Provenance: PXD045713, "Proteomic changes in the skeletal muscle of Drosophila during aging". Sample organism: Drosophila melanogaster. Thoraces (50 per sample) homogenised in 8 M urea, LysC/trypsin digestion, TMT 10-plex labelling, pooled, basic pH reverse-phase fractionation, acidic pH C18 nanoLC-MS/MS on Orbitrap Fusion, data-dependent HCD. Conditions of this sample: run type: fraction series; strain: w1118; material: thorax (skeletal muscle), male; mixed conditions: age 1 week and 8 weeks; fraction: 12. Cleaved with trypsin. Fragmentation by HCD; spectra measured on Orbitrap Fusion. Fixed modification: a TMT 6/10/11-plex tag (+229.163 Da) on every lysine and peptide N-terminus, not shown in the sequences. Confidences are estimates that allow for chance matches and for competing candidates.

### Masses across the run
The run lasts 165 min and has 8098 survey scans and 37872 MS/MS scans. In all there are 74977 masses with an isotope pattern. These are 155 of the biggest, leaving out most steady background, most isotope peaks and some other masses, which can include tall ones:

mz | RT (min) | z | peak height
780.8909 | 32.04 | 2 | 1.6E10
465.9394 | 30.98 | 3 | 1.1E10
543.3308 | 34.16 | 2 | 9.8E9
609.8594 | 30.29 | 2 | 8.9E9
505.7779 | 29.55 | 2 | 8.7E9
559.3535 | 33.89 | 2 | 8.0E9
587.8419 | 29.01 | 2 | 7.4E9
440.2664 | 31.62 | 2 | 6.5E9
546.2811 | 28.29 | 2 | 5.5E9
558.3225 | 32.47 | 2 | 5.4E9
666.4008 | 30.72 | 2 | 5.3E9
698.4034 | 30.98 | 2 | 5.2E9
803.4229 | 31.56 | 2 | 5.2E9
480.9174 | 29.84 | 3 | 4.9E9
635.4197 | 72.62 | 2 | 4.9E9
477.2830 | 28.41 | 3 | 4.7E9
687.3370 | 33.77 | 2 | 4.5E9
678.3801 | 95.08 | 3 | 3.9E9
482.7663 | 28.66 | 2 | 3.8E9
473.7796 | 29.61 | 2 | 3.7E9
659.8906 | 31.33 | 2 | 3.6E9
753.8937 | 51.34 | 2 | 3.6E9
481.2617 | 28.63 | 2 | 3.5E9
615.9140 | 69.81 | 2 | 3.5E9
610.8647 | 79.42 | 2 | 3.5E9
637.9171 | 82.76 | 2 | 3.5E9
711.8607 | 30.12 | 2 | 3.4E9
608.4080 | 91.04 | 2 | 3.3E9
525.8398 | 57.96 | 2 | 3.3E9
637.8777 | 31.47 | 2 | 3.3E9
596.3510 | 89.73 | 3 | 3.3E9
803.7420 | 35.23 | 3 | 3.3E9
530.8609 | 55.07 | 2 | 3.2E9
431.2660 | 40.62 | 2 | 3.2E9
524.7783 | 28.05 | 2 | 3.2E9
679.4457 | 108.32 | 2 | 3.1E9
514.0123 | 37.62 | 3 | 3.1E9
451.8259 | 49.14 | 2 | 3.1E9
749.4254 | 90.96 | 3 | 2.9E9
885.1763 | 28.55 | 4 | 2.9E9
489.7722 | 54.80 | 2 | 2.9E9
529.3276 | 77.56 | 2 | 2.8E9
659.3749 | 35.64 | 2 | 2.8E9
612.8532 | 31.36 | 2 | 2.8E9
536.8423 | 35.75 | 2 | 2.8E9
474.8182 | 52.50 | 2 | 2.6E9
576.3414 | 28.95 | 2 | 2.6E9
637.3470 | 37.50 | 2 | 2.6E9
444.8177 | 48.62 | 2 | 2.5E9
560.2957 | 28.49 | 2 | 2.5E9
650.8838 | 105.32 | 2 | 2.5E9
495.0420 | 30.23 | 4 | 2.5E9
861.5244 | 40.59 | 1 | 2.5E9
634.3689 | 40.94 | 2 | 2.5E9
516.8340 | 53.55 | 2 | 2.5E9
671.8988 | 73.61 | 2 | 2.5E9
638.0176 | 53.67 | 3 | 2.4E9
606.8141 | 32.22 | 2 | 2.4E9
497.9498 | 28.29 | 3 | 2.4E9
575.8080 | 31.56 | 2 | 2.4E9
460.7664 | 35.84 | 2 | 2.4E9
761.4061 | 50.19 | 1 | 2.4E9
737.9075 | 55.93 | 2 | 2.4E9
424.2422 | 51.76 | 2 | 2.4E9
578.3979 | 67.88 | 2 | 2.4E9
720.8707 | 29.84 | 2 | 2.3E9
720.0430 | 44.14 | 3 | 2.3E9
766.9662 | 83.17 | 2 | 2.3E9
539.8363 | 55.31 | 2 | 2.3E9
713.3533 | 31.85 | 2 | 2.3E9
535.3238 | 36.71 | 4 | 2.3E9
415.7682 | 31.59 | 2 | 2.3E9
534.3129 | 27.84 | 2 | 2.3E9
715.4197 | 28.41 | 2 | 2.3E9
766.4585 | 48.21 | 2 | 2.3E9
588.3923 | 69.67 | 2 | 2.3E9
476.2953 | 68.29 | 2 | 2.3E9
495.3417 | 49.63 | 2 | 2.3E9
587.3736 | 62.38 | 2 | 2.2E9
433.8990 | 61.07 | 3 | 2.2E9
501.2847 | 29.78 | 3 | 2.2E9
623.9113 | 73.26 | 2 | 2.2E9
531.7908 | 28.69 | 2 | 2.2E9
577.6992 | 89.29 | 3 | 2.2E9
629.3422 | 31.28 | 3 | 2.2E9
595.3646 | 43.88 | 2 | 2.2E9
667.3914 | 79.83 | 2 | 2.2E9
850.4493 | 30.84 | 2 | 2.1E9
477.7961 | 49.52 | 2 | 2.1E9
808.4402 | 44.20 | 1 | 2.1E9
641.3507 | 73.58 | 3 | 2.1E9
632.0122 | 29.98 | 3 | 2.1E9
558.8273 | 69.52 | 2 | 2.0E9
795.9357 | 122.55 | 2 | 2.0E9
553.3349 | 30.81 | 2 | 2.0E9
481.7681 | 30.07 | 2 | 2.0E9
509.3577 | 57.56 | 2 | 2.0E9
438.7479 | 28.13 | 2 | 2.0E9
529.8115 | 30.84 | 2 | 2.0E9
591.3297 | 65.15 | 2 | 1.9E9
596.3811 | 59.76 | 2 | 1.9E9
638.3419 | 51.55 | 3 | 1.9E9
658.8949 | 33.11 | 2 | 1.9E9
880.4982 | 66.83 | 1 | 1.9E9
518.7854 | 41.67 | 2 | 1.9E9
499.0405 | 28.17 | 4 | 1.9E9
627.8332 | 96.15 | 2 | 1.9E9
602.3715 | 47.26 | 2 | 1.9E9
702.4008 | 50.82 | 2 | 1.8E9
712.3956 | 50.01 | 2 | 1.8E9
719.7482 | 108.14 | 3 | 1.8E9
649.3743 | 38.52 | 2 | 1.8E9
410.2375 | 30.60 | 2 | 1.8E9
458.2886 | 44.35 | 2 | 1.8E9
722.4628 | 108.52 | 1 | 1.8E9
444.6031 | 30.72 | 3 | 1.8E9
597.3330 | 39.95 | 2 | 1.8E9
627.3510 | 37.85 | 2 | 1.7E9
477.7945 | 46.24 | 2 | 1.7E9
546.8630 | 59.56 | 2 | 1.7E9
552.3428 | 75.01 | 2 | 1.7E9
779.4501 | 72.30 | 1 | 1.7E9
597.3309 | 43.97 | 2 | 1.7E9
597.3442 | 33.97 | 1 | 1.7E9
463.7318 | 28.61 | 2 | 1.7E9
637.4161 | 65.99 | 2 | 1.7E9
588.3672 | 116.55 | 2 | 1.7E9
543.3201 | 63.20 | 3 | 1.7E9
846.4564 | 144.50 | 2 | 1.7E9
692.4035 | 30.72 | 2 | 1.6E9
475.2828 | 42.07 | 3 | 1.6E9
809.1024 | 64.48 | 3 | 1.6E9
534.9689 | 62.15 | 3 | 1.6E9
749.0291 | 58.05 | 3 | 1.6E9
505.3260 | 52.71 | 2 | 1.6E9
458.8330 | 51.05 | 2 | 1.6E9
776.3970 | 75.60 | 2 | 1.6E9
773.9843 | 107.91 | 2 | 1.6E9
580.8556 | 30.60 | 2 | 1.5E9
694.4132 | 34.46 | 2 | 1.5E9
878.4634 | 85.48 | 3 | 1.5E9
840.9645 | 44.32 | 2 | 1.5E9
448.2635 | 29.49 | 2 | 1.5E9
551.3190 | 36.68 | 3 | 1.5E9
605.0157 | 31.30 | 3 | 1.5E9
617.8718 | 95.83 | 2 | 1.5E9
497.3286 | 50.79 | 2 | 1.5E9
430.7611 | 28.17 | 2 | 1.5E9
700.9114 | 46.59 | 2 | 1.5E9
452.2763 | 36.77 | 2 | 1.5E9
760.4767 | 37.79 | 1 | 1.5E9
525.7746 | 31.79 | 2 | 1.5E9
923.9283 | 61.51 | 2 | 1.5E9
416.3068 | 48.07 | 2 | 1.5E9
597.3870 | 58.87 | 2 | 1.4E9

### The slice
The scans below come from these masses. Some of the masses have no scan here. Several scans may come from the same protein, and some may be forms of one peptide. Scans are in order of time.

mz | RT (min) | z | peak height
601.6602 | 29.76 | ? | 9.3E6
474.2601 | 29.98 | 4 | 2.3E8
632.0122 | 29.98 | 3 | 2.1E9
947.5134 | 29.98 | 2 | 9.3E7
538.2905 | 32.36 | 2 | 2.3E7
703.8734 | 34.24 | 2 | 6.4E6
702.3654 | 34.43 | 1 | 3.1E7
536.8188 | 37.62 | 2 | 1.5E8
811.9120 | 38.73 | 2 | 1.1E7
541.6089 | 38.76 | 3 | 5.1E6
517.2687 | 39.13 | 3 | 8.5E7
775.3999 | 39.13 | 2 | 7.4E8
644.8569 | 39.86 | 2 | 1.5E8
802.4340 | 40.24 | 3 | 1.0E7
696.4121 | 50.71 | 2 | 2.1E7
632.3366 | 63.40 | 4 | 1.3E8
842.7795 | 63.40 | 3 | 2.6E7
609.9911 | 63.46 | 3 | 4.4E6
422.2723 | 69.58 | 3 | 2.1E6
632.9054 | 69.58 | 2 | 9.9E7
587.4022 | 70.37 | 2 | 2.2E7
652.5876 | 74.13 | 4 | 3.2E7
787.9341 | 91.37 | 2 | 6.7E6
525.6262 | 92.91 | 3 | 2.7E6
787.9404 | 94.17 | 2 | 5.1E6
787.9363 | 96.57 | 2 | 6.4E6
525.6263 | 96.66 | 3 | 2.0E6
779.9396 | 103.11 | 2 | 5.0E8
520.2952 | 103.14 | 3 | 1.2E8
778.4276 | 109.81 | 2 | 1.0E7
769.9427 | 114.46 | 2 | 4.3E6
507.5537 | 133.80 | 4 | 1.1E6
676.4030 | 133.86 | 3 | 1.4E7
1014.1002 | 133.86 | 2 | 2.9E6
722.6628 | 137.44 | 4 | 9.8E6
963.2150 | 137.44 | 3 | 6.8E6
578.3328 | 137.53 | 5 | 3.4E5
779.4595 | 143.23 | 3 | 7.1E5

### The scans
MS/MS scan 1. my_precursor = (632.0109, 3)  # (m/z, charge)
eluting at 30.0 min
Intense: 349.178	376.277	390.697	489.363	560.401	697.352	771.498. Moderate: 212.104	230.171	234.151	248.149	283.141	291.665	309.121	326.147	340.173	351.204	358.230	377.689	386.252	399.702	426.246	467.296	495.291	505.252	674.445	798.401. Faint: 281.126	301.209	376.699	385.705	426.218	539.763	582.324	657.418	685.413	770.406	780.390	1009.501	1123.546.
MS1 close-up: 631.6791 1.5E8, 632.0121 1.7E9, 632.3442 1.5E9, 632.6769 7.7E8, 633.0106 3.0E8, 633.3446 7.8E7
Likeliest peptide: AGHSDTPNNPNALK
How sure: 99%
Source protein: Fasciclin-1 (Fas1, P10674)
Explained peaks:
y1	376.277
b5^2	349.178
y2	489.363
b5	697.352
y3	560.401
y5	771.498
b6-H2O^2	390.697
b6^2	399.702
y4	674.445
b3	495.291
cleaved tag	230.171
b3^2	248.149
internal PN	212.104
internal PNN	326.147
b6	798.401
b2	358.230
y5^2	386.252
b5-H2O^2	340.173
internal PNA	283.141
b4^2	291.665
a3	467.296
b8^2	505.252
b6-H2O	780.390
b4	582.324
y4-NH3	657.418
a6	770.406
b8	1009.501
b9	1123.546
b1	301.209

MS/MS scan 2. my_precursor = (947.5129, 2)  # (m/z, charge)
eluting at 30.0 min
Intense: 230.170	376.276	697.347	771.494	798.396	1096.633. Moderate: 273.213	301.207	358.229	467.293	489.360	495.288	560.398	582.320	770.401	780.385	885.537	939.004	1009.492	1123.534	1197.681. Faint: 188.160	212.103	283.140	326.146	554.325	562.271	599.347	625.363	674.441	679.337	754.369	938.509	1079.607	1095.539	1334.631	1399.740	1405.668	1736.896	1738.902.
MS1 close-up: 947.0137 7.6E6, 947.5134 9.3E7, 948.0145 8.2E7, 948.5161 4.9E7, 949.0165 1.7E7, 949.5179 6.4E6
The same neutral mass as scan 1, in a different charge state and at about the same time. Recurring here: scan 1's b6, b8, b9, y1, y2, y3, y4 and y5.
Likeliest peptide: AGHSDTPNNPNALK
How sure: 99%
Source protein: Fasciclin-1 (Fas1, P10674)
Explained peaks:
b5	697.347
y5	771.494
cleaved tag	230.170
y1	376.276
b6	798.396
y8	1096.633
b3	495.288
b9	1123.534
y2	489.360
a3	467.293
b2	358.229
y3	560.398
b1	301.207
b4	582.320
parent-NH3^2	939.004
y9	1197.681
a6	770.401
y6	885.537
b8	1009.492
a1	273.213
b6-H2O	780.385
internal PNN	326.146
parent-H2O^2	938.509
a4	554.325
b9^2	562.271
internal PN	212.103
internal PNA	283.140
b11	1334.631
y4	674.441
b5-H2O	679.337
y11	1399.740
y8-NH3	1079.607
a9	1095.539
b12	1405.668
y9^2	599.347

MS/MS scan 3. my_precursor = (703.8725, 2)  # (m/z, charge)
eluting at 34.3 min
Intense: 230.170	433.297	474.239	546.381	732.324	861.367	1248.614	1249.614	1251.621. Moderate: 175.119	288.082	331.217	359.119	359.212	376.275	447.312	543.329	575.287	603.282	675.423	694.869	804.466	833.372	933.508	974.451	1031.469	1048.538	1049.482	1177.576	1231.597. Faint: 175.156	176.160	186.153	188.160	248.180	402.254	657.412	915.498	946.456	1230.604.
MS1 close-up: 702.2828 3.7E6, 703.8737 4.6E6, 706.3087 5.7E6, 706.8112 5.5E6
Likeliest peptide: EDEEELGK
How sure: 99%
Source protein: Protein windpipe (wdp, Q9W266)
Explained peaks:
cleaved tag	230.170
b5	861.367
b2	474.239
y2	433.297
b4	732.324
y3	546.381
b6	974.451
y1	376.275
y6	933.508
b3	603.282
b1	359.212
a5	833.372
y4	675.423
a1	331.217
y7	1048.538
y5	804.466
b7	1031.469
parent-H2O^2	694.869
a3	575.287
a6	946.456
y6-H2O	915.498
y4-H2O	657.412

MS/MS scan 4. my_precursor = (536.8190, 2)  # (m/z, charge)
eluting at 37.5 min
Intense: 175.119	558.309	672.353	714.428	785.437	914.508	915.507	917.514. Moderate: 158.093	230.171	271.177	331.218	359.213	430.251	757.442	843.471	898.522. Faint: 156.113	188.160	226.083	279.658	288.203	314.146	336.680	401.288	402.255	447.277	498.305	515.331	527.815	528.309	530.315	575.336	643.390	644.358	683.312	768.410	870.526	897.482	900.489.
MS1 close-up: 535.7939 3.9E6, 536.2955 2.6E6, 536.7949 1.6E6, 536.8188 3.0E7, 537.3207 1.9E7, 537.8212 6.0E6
Likeliest peptide: EAQNLLR
How sure: 99%
Source protein: Probable cytochrome P450 28a5 (Cyp28a5, Q9V419)
Explained peaks:
b4	672.353
y1	175.119
b5	785.437
b3	558.309
y6	714.428
cleaved tag	230.171
b1	359.213
b2	430.251
a5	757.442
y2-NH3	271.177
y1-NH3	158.093
a1	331.218
b6	898.522
a4	644.358
y2	288.203
y4-NH3	498.305
parent-H2O^2	527.815
y5	643.390
parent-NH3^2	528.309
y4	515.331
a3	530.315
internal AQN	314.146
y3	401.288
a2	402.255
b5-NH3	768.410
a6	870.526

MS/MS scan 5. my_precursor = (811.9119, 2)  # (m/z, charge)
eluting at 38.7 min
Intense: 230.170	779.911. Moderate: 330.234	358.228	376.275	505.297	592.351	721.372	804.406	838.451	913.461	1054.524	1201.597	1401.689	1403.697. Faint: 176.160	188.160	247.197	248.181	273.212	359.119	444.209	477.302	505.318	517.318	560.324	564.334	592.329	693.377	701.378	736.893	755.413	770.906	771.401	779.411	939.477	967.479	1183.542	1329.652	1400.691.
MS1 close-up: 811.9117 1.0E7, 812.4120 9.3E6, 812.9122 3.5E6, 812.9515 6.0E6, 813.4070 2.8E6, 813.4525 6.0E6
Likeliest peptide: QFSEM(ox)YSEK
How sure: 99%
Source protein: Eukaryotic translation elongation factor 2 (eEF2, P13060)
Explained peaks:
parent-CH4SO^2	779.911
cleaved tag	230.170
b1	358.228
y1	376.275
b4	721.372
a1	330.234
y5-CH4SO	838.451
y8-CH4SO	1201.597
y7-CH4SO	1054.524
b2	505.297
b5-CH4SO	804.406
y3	592.351
a4	693.377
y4	755.413
y2	505.318
b3	592.329
a2	477.302
b8-CH4SO	1183.542
a3	564.334

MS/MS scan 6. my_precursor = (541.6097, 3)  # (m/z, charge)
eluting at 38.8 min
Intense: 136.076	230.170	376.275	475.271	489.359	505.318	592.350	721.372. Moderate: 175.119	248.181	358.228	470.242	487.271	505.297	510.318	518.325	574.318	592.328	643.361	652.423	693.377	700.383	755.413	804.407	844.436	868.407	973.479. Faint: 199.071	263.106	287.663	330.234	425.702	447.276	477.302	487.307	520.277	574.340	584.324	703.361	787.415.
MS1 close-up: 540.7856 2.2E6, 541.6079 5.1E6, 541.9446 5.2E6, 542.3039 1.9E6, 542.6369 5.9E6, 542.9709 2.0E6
The same neutral mass as scan 5, at another charge and at about the same time. Recurring here: that scan's b1, b2, b3, b4, y1, y2, y3 and y4.
Likeliest peptide: QFSEM(ox)YSEK
How sure: 99%
Source protein: Eukaryotic translation elongation factor 2 (eEF2, P13060)
Explained peaks:
y1	376.275
b4	721.372
y3	592.350
Y immonium	136.076
cleaved tag	230.170
y2	505.318
b2	505.297
y4	755.413
b1	358.228
b5	868.407
b3	592.328
a4	693.377
b5-CH4SO	804.407
b3-H2O	574.318
y2-H2O	487.307
b4-H2O	703.361
parent-CH4SO^3	520.277
a1	330.234
a2	477.302
y3-H2O	574.340

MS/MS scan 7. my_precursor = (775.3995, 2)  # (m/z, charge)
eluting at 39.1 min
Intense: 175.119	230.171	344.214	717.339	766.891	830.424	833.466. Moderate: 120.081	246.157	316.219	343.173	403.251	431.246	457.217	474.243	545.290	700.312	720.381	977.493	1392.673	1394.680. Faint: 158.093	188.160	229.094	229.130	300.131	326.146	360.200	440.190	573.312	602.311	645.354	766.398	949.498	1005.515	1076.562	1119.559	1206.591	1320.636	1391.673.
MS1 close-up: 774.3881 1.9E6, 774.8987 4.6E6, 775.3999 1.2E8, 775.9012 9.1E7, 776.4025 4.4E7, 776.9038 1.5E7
Likeliest peptide: NSNGDIFVNNAR
How sure: 99%
Source protein: Fasciclin-1 (Fas1, P10674)
Explained peaks:
b5	717.339
y7	833.466
cleaved tag	230.171
b6	830.424
parent-NH3^2	766.891
y1	175.119
b1	344.214
b7	977.493
F immonium	120.081
a1	316.219
y4-NH3	457.217
y3-NH3	343.173
y6	720.381
b2	431.246
y4	474.243
y2	246.157
a2	403.251
b3	545.290
b5-NH3	700.312
y1-NH3	158.093
y11	1206.591
y3	360.200
parent-H2O^2	766.398
internal NN	229.094
y5	573.312
b8	1076.562
y9	1005.515
y2-NH3	229.130
a7	949.498
internal NNA	300.131
y10	1119.559
b4	602.311

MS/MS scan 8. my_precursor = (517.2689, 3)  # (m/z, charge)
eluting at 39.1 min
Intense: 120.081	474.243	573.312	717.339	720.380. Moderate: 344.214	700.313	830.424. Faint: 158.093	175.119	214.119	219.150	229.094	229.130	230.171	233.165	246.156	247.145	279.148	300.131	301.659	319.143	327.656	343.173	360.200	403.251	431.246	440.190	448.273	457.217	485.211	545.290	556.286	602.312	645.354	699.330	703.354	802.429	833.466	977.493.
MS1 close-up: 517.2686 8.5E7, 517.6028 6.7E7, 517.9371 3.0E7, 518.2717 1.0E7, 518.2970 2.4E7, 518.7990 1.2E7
Same neutral mass as scan 7, in a different charge state and at about the same time. Recurring here: that scan's b7, y1, y2, y3, y4, y5, y6 and y7.
Likeliest peptide: NSNGDIFVNNAR
How sure: 99%
Source protein: Fasciclin-1 (Fas1, P10674)
Explained peaks:
b5	717.339
y5	573.312
y4	474.243
y6	720.380
F immonium	120.081
b6	830.424
b5-NH3	700.313
b1	344.214
internal FV-CO	219.150
b2	431.246
y1	175.119
b4	602.312
y4-NH3	457.217
b3	545.290
y3	360.200
cleaved tag	230.171
internal NN	229.094
y3-NH3	343.173
y7	833.466
y2	246.156
b5-H2O	699.330
y5-NH3	556.286
internal NNA	300.131
y1-NH3	158.093
y6-NH3	703.354
internal FV	247.145
b7	977.493
y2-NH3	229.130
a6	802.429
internal VN	214.119
a2	403.251

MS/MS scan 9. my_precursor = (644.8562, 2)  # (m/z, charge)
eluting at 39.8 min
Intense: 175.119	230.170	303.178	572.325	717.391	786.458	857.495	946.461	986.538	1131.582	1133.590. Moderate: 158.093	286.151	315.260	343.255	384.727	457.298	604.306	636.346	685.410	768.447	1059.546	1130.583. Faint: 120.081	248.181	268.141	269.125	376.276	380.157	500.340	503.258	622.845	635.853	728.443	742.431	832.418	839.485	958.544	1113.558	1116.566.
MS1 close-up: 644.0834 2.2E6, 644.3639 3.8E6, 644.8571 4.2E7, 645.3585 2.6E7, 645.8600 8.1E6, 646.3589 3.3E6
Likeliest peptide: INDLTAEQR
How sure: 99%
Source protein: Probable galactose-1-phosphate uridylyltransferase (Galt, Q9VMA2)
Explained peaks:
b3	572.325
y2	303.178
cleaved tag	230.170
y6	717.391
y1	175.119
b7	986.538
y8	946.461
b5	786.458
b6	857.495
b4	685.410
a1	315.260
b1	343.255
y2-NH3	286.151
parent-NH3^2	636.346
b2	457.298
b5-H2O	768.447
y1-NH3	158.093
y5	604.306
y7	832.418
parent-H2O^2	635.853
a7	958.544
b6-H2O	839.485
y4	503.258

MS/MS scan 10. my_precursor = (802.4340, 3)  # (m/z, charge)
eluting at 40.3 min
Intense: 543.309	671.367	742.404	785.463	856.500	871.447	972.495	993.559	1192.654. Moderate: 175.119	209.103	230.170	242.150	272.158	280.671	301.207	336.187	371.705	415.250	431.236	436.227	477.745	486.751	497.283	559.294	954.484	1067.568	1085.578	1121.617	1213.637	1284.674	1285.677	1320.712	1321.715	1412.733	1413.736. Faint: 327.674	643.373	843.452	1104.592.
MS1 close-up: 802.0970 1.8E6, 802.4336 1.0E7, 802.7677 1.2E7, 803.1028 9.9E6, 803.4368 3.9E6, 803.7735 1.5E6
Likeliest peptide: ANQQAETLQAQHALLQQQR
How sure: 99%
Source protein: Golgi microtubule-associated protein, isoform D (Gmap, A0A4D6K5M0)
Explained peaks:
y7	856.500
y6	785.463
b6	871.447
y8	993.559
b4	671.367
b7	972.495
b5	742.404
b3	543.309
y10	1192.654
b7-H2O	954.484
y4	559.294
b8	1085.578
y9	1121.617
cleaved tag	230.170
y1	175.119
internal HA	209.103
b2	415.250
b9	1213.637
y11 M+1	1321.715
y11	1320.712
b1	301.207
y3	431.236
b10 M+1	1285.677
y8^2	497.283
b11 M+1	1413.736
b11	1412.733
b10	1284.674
b8-H2O	1067.568
internal LQ	242.150
y9-NH3	1104.592
a4	643.373
a6	843.452

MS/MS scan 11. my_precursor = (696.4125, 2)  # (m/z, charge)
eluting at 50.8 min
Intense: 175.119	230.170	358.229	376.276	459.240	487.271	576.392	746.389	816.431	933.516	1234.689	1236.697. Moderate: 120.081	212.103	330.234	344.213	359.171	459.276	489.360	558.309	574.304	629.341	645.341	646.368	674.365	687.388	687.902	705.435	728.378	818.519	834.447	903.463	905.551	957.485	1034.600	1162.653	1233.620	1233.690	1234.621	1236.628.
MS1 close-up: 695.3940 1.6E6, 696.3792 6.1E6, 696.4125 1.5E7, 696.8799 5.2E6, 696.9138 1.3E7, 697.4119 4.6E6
Likeliest peptide: QESLESLK
How sure: 99%
Source protein: Lethal (3) 80Fj, isoform A (l(3)80Fj, Q7PLL6)
Explained peaks:
cleaved tag	230.170
y1	376.276
b5	816.431
y3	576.392
b2	487.271
b1	358.229
b3	574.304
b6	903.463
y6	905.551
y4	705.435
y7	1034.600
a1	330.234
y2	489.360
y4-H2O^2	344.213
b4	687.388
parent-NH3^2	687.902
y5	818.519
a2	459.276

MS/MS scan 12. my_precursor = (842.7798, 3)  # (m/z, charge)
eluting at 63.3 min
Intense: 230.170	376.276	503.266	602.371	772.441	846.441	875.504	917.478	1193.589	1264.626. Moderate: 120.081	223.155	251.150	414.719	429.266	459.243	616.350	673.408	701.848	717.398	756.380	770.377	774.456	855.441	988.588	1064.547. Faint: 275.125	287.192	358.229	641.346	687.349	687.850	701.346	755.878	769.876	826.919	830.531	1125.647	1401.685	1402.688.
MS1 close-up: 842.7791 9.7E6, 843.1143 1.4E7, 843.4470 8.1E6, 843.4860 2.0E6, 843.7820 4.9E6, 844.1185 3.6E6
Likeliest peptide: GTDITEAFEAHHLTTAPEK
How sure: 99%
Source protein: Cytochrome b5-related protein (Cyt-b5-r, P19967)
Explained peaks:
y3	602.371
y6	875.504
cleaved tag	230.170
b7	917.478
y1	376.276
b10	1264.626
b3	503.266
b9	1193.589
b6	846.441
y4	673.408
y7	988.588
y5	774.456
internal HL	251.150
b8	1064.547
b4	616.350
b11^2 M+1	701.848
internal HL-CO	223.155
b5	717.398
b12^2 M+1	770.377
F immonium	120.081
b11^2	701.346
y8	1125.647
b12^2	769.876
internal HH	275.125
b11 M+1	1402.688
b11	1401.685
b1	287.192

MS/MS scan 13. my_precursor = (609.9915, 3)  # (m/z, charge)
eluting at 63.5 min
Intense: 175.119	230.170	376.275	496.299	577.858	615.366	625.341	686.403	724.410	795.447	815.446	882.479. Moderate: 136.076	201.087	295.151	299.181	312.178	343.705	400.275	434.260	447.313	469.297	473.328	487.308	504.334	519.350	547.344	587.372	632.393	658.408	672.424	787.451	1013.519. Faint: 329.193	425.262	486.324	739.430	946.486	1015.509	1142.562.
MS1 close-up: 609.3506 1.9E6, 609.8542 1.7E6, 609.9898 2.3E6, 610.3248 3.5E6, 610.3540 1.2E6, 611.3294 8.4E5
Likeliest peptide: GLSQAEMSAVEAIHR
How sure: 99%
Source protein: Protein ST7 homolog (CG3634, Q9VPB1)
Explained peaks:
b6	815.446
b4	615.366
b5	686.403
y8	882.479
y5	625.341
y6	724.410
cleaved tag	230.170
y4	496.299
y7	795.447
y1	175.119
y9	1013.519
b3	487.308
b2	400.275
a6	787.451
b3-H2O	469.297
a4	587.372
y2-NH3	295.151
a5	658.408
y2	312.178
internal AE	201.087
b8-H2O	1015.509
y3	425.262
b7	946.486
y10	1142.562

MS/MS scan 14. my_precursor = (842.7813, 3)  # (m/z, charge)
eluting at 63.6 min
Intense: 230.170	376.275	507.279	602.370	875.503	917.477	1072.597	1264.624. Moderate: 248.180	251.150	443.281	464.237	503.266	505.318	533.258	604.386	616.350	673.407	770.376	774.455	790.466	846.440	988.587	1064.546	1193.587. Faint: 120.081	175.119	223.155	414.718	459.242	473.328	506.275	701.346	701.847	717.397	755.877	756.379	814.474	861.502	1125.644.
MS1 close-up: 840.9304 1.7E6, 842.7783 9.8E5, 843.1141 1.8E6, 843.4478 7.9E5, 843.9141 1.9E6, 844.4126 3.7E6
Same precursor as scan 12 and at about the same time. The peaks in common include that scan's b11^2, y1, y3, y4, y5, y6, y7 and y8.
Likeliest peptide: GTDITEAFEAHHLTTAPEK
How sure: 99%
Source protein: Cytochrome b5-related protein (Cyt-b5-r, P19967)
Explained peaks:
y3	602.370
cleaved tag	230.170
y1	376.275
y6	875.503
b10	1264.624
b7	917.477
b9	1193.587
b3	503.266
y7	988.587
b6	846.440
y4	673.407
y2	505.318
y5	774.455
b8	1064.546
internal HL	251.150
b4	616.350
b5	717.397
b11^2 M+1	701.847
F immonium	120.081
internal HL-CO	223.155
b11^2	701.346
y8	1125.644

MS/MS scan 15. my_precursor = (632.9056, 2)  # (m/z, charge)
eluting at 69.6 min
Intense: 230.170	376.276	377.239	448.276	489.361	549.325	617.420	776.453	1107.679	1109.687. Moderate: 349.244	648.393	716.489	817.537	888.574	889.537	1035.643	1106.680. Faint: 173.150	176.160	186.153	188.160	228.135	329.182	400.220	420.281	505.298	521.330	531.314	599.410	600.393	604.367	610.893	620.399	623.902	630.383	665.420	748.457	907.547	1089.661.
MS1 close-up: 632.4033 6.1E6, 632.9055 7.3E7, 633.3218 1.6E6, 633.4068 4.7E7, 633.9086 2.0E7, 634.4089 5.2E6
Likeliest peptide: FATVQIK
How sure: 99%
Source protein: Probable cytochrome P450 28a5 (Cyp28a5, Q9V419)
Explained peaks:
cleaved tag	230.170
y1	376.276
b5	776.453
b1	377.239
b3	549.325
y3	617.420
b2	448.276
y2	489.361
b4	648.393
y6	888.574
a1	349.244
y5	817.537
y4	716.489
b6	889.537
a2	420.281
b4-H2O	630.383
y3-NH3	600.393
a4	620.399
parent-H2O^2	623.902
b3-H2O	531.314
a5	748.457
a3	521.330
y3-H2O	599.410
internal TVQ	329.182
internal VQ	228.135
internal ATVQ	400.220

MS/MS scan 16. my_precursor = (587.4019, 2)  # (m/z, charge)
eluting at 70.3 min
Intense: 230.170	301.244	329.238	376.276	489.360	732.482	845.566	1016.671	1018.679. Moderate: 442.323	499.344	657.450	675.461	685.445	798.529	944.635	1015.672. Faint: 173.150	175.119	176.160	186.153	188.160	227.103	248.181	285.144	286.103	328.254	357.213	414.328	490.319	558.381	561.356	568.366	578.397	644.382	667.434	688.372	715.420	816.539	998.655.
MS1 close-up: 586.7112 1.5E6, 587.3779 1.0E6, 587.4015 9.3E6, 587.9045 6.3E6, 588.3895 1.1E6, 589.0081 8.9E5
Likeliest peptide: VIGSVIK
How sure: 75%
Source protein: Lethal (3) 80Fj, isoform A (l(3)80Fj, Q7PLL6), if the peptide is right
Explained peaks:
cleaved tag	230.170
b1	329.238
y6	845.566
y1	376.276
y5	732.482
a1	301.244
y2	489.360
b2	442.323
b5	685.445
b6	798.529
y4	675.461
b3	499.344
y4-H2O	657.450
b5-H2O	667.434
a2	414.328
parent-H2O^2	578.397
b4-H2O	568.366
internal IGSV	357.213

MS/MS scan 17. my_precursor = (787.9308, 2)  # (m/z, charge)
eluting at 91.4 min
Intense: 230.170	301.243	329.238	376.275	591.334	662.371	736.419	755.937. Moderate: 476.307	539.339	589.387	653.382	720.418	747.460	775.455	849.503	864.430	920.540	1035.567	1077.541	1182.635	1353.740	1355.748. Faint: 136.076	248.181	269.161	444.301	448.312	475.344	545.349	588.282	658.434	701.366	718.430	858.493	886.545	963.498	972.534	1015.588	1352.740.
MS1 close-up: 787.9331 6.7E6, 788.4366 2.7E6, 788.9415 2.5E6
Likeliest peptide: VFDAIM(ox)NYK
How sure: 90%
Source protein: Eukaryotic translation elongation factor 2 (eEF2, P13060)
Explained peaks:
cleaved tag	230.170
parent-CH4SO^2	755.937
b3	591.334
y1	376.275
b4	662.371
b1	329.238
y4-CH4SO	736.419
a1	301.243
a5	747.460
y6-CH4SO	920.540
b5	775.455
y8-CH4SO	1182.635
y3	653.382
y2	539.339
b2	476.307
y7-CH4SO	1035.567
y5-CH4SO	849.503
b6-CH4SO	858.493
b7-CH4SO	972.534
a2	448.312
Y immonium	136.076

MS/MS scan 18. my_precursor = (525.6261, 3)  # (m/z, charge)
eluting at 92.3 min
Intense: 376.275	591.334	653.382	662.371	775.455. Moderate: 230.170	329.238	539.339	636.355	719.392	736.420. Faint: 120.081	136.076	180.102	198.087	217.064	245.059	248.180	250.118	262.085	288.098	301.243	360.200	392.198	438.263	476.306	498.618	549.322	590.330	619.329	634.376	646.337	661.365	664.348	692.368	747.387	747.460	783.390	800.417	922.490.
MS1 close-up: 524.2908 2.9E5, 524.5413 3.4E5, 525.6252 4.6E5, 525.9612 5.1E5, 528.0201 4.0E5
The same neutral mass as scan 17, at another charge. The peaks in common include that scan's b1, b2, b3, b4, b5, y1, y2 and y3.
Likeliest peptide: VFDAIM(ox)NYK
How sure: 99%
Source protein: Eukaryotic translation elongation factor 2 (eEF2, P13060)
Explained peaks:
b4	662.371
b3	591.334
y1	376.275
y3	653.382
b5	775.455
y2	539.339
cleaved tag	230.170
y4-CH4SO	736.420
b1	329.238
y3-NH3	636.355
a5	747.460
a4	634.376
b2	476.306
Y immonium	136.076
y4	800.417
a1	301.243
internal M(ox)N	262.085
y4-NH3	783.390
F immonium	120.081
y4-NH3^2	392.198
b6	922.490

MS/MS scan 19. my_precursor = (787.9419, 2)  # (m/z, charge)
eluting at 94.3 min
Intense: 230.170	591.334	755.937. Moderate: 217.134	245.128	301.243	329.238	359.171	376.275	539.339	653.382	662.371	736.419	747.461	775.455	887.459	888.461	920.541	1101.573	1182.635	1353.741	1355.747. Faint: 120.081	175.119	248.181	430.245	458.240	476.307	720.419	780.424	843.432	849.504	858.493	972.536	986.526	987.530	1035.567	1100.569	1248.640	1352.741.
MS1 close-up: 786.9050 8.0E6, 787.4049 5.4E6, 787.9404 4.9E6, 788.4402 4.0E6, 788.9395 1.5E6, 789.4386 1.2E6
The same neutral mass as scan 18, at another charge, but 2 min later. The peaks in common include that scan's b1, b2, b3, b4, b5, y1, y2 and y3.
Likeliest peptide: VFDAIM(ox)NYK
How sure: 90%
Source protein: Eukaryotic translation elongation factor 2 (eEF2, P13060)
Explained peaks:
parent-CH4SO^2	755.937
cleaved tag	230.170
b3	591.334
y1	376.275
b4	662.371
b1	329.238
y4-CH4SO	736.419
a1	301.243
a5	747.461
y6-CH4SO	920.541
b5	775.455
y8-CH4SO	1182.635
y3	653.382
y2	539.339
y5-CH4SO	849.504
b2	476.307
y7-CH4SO	1035.567
b6-CH4SO	858.493
b7-CH4SO	972.536
F immonium	120.081

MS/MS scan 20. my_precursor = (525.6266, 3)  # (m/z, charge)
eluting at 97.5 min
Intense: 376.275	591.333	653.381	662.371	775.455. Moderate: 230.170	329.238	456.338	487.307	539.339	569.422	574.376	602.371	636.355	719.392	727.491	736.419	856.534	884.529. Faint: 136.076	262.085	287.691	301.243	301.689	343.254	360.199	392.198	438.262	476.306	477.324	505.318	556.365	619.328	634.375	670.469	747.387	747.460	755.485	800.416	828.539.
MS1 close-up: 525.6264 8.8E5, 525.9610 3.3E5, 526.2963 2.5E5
The same precursor as scan 18, but 5 min later. Recurring here: scan 18's b2, b3, b4, b5, y1, y2, y3 and y4.
Likeliest peptide: VFDAIM(ox)NYK
How sure: 99%
Source protein: Eukaryotic translation elongation factor 2 (eEF2, P13060)
Explained peaks:
b4	662.371
b3	591.333
y1	376.275
y3	653.381
b5	775.455
cleaved tag	230.170
y2	539.339
y4-CH4SO	736.419
b1	329.238
y3-NH3	636.355
a5	747.460
a4	634.375
Y immonium	136.076
b2	476.306
y4	800.416
a1	301.243
internal M(ox)N	262.085
y4-NH3^2	392.198

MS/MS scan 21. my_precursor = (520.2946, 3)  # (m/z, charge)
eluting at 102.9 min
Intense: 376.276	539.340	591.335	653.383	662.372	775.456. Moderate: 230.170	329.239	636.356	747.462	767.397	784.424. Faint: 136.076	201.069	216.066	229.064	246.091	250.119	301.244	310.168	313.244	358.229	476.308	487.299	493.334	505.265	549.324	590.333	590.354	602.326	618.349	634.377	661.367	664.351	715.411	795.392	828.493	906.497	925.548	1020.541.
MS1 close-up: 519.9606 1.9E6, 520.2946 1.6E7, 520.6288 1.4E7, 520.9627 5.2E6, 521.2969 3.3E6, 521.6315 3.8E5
Against scan 17, this peptide measures about 15.99 Da lighter. The peaks in common include scan 17's b1, b2, b3, b4, b5, y1, y2 and y3.
Likeliest peptide: VFDAIMNYK
How sure: 99%
Source protein: Eukaryotic translation elongation factor 2 (eEF2, P13060)
Explained peaks:
b4	662.372
b3	591.335
y1	376.276
y3	653.383
b5	775.456
y2	539.340
y3-NH3	636.356
cleaved tag	230.170
y4	784.424
y4-NH3	767.397
b1	329.239
a5	747.462
a4	634.377
Y immonium	136.076
b2	476.308
a1	301.244
internal MN	246.091
b6	906.497
b7	1020.541

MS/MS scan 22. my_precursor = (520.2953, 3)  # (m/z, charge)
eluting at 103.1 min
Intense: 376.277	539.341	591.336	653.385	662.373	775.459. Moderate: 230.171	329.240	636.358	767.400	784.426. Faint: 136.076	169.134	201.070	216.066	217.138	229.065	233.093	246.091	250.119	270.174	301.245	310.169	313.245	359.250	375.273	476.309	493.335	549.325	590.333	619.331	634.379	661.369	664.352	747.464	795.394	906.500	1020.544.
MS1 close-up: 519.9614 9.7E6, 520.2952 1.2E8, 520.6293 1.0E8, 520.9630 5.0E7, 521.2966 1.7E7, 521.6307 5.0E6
The same precursor as scan 21 and at about the same time. Recurring here: scan 21's b4, b5, b6, b7, y1, y2, y3 and y4.
Likeliest peptide: VFDAIMNYK
How sure: 99%
Source protein: Eukaryotic translation elongation factor 2 (eEF2, P13060)
Explained peaks:
b3	591.336
b4	662.373
y1	376.277
y3	653.385
y2	539.341
b5	775.459
cleaved tag	230.171
y3-NH3	636.358
b1	329.240
y4	784.426
y4-NH3	767.400
a5	747.464
Y immonium	136.076
a4	634.379
b2	476.309
a1	301.245
internal MN	246.091
b6	906.500
b7	1020.544
y2^2	270.174
y1-NH3	359.250

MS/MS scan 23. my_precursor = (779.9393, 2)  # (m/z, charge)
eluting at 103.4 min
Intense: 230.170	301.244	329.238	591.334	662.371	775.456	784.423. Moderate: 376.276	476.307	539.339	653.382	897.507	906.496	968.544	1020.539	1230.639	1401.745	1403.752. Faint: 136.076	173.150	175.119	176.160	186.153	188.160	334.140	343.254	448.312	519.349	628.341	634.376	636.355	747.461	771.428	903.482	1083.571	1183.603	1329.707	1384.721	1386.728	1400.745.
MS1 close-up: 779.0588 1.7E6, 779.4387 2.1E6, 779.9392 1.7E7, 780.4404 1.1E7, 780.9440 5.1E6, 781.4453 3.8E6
The same neutral mass as scan 22, at another charge and at about the same time. Shared peaks include that scan's b4, b5, b6, b7, y1, y2, y3 and y4.
Likeliest peptide: VFDAIMNYK
How sure: 99%
Source protein: Eukaryotic translation elongation factor 2 (eEF2, P13060)
Explained peaks:
cleaved tag	230.170
b3	591.334
b4	662.371
b1	329.238
b5	775.456
y4	784.423
a1	301.244
y1	376.276
y6	968.544
y3	653.382
y2	539.339
y8	1230.639
b6	906.496
b7	1020.539
b2	476.307
y5	897.507
a5	747.461
y7	1083.571
internal FDA	334.140
Y immonium	136.076
parent-NH3^2	771.428
b8	1183.603
a2	448.312
a4	634.376
y3-NH3	636.355

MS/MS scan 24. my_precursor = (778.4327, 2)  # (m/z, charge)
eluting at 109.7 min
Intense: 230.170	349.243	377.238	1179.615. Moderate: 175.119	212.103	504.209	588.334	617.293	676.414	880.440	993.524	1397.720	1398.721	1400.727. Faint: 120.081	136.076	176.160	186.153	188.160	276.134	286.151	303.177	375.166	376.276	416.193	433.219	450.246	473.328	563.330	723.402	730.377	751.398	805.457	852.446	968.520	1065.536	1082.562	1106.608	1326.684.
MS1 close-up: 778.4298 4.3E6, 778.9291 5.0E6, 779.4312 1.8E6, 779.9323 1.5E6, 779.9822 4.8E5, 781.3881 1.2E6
Likeliest peptide: FPNYELLFQR
How sure: 90%
Source protein: Uncharacterized protein, isoform C (CG14318, A0A0B4K6L3)
Explained peaks:
cleaved tag	230.170
y9	1179.615
b1	377.238
a1	349.243
b5	880.440
y1	175.119
b6	993.524
y5	676.414
internal PNYE	504.209
internal PNYEL	617.293
b3	588.334
internal PN	212.103
F immonium	120.081
b7	1106.608
internal PNY	375.166
b4	751.398
y7	968.520
y8	1082.562
internal PNYELL	730.377
y2-NH3	286.151
y3-NH3	433.219
y4	563.330
y3	450.246
Y immonium	136.076
y6	805.457
internal FQ	276.134
a5	852.446
a4	723.402
y8-NH3	1065.536
y2	303.177

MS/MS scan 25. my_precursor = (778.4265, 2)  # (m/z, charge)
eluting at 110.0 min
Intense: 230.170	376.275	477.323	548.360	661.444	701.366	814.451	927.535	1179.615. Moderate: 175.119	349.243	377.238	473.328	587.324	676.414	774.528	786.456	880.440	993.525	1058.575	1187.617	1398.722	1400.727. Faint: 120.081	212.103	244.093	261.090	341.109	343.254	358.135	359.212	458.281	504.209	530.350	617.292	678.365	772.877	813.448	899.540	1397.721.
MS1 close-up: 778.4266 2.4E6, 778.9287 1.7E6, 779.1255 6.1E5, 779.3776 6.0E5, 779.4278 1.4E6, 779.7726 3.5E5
Same precursor as scan 24 and at about the same time. Recurring here: scan 24's b1, b5, b6, y1, y5 and y9.
Likeliest peptide: FPNYELLFQR
How sure: 90%
Source protein: Uncharacterized protein, isoform C (CG14318, A0A0B4K6L3)
Explained peaks:
cleaved tag	230.170
y9	1179.615
b1	377.238
a1	349.243
b5	880.440
y1	175.119
b6	993.525
y5	676.414
F immonium	120.081

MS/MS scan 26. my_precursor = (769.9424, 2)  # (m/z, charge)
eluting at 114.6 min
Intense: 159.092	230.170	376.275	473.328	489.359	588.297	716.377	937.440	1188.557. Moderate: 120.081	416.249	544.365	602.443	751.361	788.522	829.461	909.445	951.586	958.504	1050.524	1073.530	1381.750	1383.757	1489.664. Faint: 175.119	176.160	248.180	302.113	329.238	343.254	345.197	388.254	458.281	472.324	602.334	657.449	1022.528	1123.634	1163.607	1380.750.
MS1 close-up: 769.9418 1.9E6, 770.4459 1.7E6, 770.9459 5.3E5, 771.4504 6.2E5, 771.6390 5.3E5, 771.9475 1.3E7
Likeliest peptide: WGDYWIIK
How sure: 99%
Source protein: cathepsin L (CtsL3, Q9VNK6)
Explained peaks:
cleaved tag	230.170
y1	376.275
b3	588.297
y2	489.359
W immonium	159.092
b5	937.440
b4	751.361
b6	1050.524
y5	951.586
y3	602.443
a5	909.445
y4	788.522
b1	416.249
b7	1163.607
y7	1123.634
a1	388.254
a6	1022.528

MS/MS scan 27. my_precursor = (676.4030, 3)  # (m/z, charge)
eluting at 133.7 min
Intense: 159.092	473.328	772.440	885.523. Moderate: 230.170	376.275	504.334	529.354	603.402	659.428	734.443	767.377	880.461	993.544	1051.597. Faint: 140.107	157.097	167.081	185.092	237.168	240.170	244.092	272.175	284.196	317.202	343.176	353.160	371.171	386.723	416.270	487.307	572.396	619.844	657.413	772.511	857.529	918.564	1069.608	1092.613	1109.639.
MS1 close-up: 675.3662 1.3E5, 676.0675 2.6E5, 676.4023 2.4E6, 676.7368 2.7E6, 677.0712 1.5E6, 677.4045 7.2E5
Likeliest peptide: SVLQDLPSWISVPK
How sure: 99%
Source protein: IP13005p (CG10339, Q4V510)
Explained peaks:
y2	473.328
b5	772.440
b6	885.523
W immonium	159.092
y1	376.275
y4	659.428
cleaved tag	230.170
b3	529.354
b8-H2O	1051.597
b8	1069.608
b2	416.270
b4	657.413
y5	772.511
y3	572.396
internal PSW-H2O	353.160
internal PS	185.092
internal PSW	371.171
a6	857.529
y2^2	237.168
b1	317.202
internal PS-H2O	167.081
internal QD	244.092
internal PS-CO	157.097

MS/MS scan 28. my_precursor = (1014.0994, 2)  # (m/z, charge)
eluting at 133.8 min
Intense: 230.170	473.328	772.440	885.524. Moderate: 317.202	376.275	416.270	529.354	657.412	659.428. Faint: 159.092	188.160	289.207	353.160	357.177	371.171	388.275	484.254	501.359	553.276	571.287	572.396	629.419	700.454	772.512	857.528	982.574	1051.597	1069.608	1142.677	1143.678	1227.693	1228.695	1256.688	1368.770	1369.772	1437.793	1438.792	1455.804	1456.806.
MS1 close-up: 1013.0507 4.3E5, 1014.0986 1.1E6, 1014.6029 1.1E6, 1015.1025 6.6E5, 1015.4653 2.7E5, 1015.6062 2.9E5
The same neutral mass as scan 27, at another charge and at about the same time. Shared peaks include scan 27's b5, b6, b8, y1, y2, y3, y4 and y5.
Likeliest peptide: SVLQDLPSWISVPK
How sure: 99%
Source protein: IP13005p (CG10339, Q4V510)
Explained peaks:
y2	473.328
b5	772.440
b6	885.524
cleaved tag	230.170
b2	416.270
b3	529.354
b1	317.202
y1	376.275
y4	659.428
b4	657.412
W immonium	159.092
a2	388.275
b8	1069.608
y8 M+1	1143.678
y3	572.396
y8	1142.677
internal PSW	371.171
a6	857.528
y5	772.512
b10 M+1	1369.772
internal PSW-H2O	353.160
internal LPSW	484.254
b11 M+1	1456.806
a1	289.207
a3	501.359
internal LQD	357.177
a4	629.419
b8-H2O	1051.597
b11	1455.804
b11-H2O M+1	1438.792
b10	1368.770
internal PSWIS	571.287
b11-H2O	1437.793
b7	982.574

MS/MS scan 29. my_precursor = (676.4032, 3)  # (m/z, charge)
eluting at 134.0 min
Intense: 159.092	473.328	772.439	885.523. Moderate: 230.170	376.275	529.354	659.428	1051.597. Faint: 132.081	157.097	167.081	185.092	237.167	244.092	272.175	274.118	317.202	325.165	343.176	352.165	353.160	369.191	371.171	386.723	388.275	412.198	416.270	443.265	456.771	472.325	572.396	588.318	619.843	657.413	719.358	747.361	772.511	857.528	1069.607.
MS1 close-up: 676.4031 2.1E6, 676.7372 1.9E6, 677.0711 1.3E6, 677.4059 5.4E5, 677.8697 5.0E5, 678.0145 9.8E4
Same precursor as scan 27 and at about the same time. Recurring here: scan 27's b6, b8, y1, y2, y2^2, y3, y4 and y5.
Likeliest peptide: SVLQDLPSWISVPK
How sure: 99%
Source protein: IP13005p (CG10339, Q4V510)
Explained peaks:
y2	473.328
b5	772.439
b6	885.523
W immonium	159.092
y4	659.428
y1	376.275
cleaved tag	230.170
b3	529.354
b8-H2O	1051.597
b8	1069.607
b2	416.270
b4	657.413
y3	572.396
y5	772.511
internal PSW-H2O	353.160
internal PS	185.092
internal PSW	371.171
internal PS-H2O	167.081
a6	857.528
y2^2	237.167
b1	317.202
internal QD	244.092
internal PS-CO	157.097
a2	388.275
internal SW	274.118

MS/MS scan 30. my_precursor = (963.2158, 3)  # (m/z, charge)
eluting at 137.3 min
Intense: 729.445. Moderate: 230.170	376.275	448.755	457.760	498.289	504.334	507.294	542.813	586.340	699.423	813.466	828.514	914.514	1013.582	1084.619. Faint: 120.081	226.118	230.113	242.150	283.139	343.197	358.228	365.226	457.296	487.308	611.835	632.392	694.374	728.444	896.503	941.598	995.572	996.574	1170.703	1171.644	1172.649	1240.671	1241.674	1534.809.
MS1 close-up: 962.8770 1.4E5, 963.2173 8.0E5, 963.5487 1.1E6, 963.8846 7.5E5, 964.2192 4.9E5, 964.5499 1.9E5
Likeliest peptide: QVEINTVASSFAGIATQLVPQQK
How sure: 99%
Source protein: Glutathione synthetase (A3FP35)
Explained peaks:
y4	729.445
b6	914.514
y5	828.514
y1	376.275
b7	1013.582
y2	504.334
cleaved tag	230.170
b3	586.340
b8	1084.619
b4	699.423
b5	813.466
b6-H2O	896.503
F immonium	120.081
y6	941.598
b10-H2O M+1	1241.674
b10-H2O	1240.671
y3	632.392
b9 M+1	1172.649
internal TQ	230.113
b1	358.228
b9	1171.644
b2	457.296
b7-H2O M+1	996.574
internal TQL	343.197
b7-H2O	995.572
internal QL	242.150
y8	1170.703
y2-NH3	487.308
y4^2	365.226
internal PQ	226.118

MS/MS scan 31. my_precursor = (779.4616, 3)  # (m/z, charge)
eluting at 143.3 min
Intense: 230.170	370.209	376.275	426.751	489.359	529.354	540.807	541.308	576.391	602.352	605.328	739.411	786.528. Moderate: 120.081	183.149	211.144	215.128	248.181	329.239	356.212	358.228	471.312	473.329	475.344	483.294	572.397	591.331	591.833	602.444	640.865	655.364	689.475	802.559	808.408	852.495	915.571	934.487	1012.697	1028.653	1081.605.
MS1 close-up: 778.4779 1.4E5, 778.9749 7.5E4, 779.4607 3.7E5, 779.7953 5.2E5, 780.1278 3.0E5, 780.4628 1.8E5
Likeliest peptide: QIMHIIDEVLEPLTVK
How sure: 99%
Source protein: Fasciclin-1 (Fas1, P10674)
Explained peaks:
y1	376.275
b4^2	370.209
y5	786.528
b7^2 M+1	541.308
b8^2	605.328
b3	602.352
b7^2	540.807
cleaved tag	230.170
y3	576.391
b5^2	426.751
b4	739.411
internal PL-CO	183.149
y2	475.344
b2	471.312
internal PL	211.144
b5	852.495
b6^2	483.294
y4	689.475
y7	1028.653
b1	358.228
y6	915.571

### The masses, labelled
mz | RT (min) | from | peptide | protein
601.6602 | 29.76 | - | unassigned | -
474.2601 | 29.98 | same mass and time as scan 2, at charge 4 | AGHSDTPNNPNALK | Fas1
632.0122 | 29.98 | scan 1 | AGHSDTPNNPNALK | Fas1
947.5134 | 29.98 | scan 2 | AGHSDTPNNPNALK | Fas1
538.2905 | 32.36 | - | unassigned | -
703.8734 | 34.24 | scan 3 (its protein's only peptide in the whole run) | EDEEELGK | wdp (rests on one peptide)
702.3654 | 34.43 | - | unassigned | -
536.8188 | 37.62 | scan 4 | EAQNLLR | Cyp28a5
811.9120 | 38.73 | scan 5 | QFSEM(ox)YSEK | eEF2
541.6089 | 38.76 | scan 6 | QFSEM(ox)YSEK | eEF2
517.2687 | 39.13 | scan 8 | NSNGDIFVNNAR | Fas1
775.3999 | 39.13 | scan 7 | NSNGDIFVNNAR | Fas1
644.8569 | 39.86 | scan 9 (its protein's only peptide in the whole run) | INDLTAEQR | Galt (rests on one peptide)
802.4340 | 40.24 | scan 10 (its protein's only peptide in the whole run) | ANQQAETLQAQHALLQQQR | Gmap (rests on one peptide)
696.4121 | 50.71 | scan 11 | QESLESLK | l(3)80Fj
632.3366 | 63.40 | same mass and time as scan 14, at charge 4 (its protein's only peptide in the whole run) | GTDITEAFEAHHLTTAPEK | Cyt-b5-r (rests on one peptide)
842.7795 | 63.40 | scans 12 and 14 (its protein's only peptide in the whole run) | GTDITEAFEAHHLTTAPEK | Cyt-b5-r (rests on one peptide)
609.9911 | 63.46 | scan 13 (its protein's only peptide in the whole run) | GLSQAEMSAVEAIHR | CG3634 (rests on one peptide)
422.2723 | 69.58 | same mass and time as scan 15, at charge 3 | FATVQIK | Cyp28a5
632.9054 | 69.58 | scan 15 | FATVQIK | Cyp28a5
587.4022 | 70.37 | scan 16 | VIGSVIK (uncertain) | l(3)80Fj, if the peptide is right
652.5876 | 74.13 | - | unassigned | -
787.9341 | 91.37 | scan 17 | VFDAIM(ox)NYK | eEF2
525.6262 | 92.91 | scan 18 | VFDAIM(ox)NYK | eEF2
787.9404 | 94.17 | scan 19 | VFDAIM(ox)NYK | eEF2
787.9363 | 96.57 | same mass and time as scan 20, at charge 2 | VFDAIM(ox)NYK | eEF2
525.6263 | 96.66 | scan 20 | VFDAIM(ox)NYK | eEF2
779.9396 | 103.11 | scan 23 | VFDAIMNYK | eEF2
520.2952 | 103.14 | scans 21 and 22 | VFDAIMNYK | eEF2
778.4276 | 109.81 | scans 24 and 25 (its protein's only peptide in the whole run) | FPNYELLFQR | Uncharacterized protein, isoform C (A0A0B4K6L3) (rests on one peptide)
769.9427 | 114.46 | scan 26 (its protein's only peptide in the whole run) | WGDYWIIK | CtsL3 (rests on one peptide)
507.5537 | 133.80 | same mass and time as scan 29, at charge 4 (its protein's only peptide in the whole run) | SVLQDLPSWISVPK | IP13005p (Q4V510) (rests on one peptide)
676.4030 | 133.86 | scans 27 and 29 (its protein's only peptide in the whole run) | SVLQDLPSWISVPK | IP13005p (Q4V510) (rests on one peptide)
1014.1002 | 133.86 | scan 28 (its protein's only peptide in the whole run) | SVLQDLPSWISVPK | IP13005p (Q4V510) (rests on one peptide)
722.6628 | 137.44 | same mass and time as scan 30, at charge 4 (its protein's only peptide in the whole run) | QVEINTVASSFAGIATQLVPQQK | Glutathione synthetase (A3FP35) (rests on one peptide)
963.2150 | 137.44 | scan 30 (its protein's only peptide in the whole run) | QVEINTVASSFAGIATQLVPQQK | Glutathione synthetase (A3FP35) (rests on one peptide)
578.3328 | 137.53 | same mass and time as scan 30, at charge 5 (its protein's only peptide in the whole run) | QVEINTVASSFAGIATQLVPQQK | Glutathione synthetase (A3FP35) (rests on one peptide)
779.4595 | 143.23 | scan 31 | QIMHIIDEVLEPLTVK | Fas1

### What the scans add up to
- Scans 1, 2, 7, 8 and 31: 3 peptides of Fasciclin-1 (Fas1, P10674). These scans cover residues 108-119 and 135-164 of its 652 residues.
- Scans 4 and 15: 2 peptides of Probable cytochrome P450 28a5 (Cyp28a5, Q9V419). These scans cover residues 328-334 and 455-461 of its 505 residues.
- Scans 5, 6, 17, 18, 19, 20, 21, 22 and 23: 2 peptides of Eukaryotic translation elongation factor 2 (eEF2, P13060). These scans cover residues 230-238 and 286-294 of its 844 residues.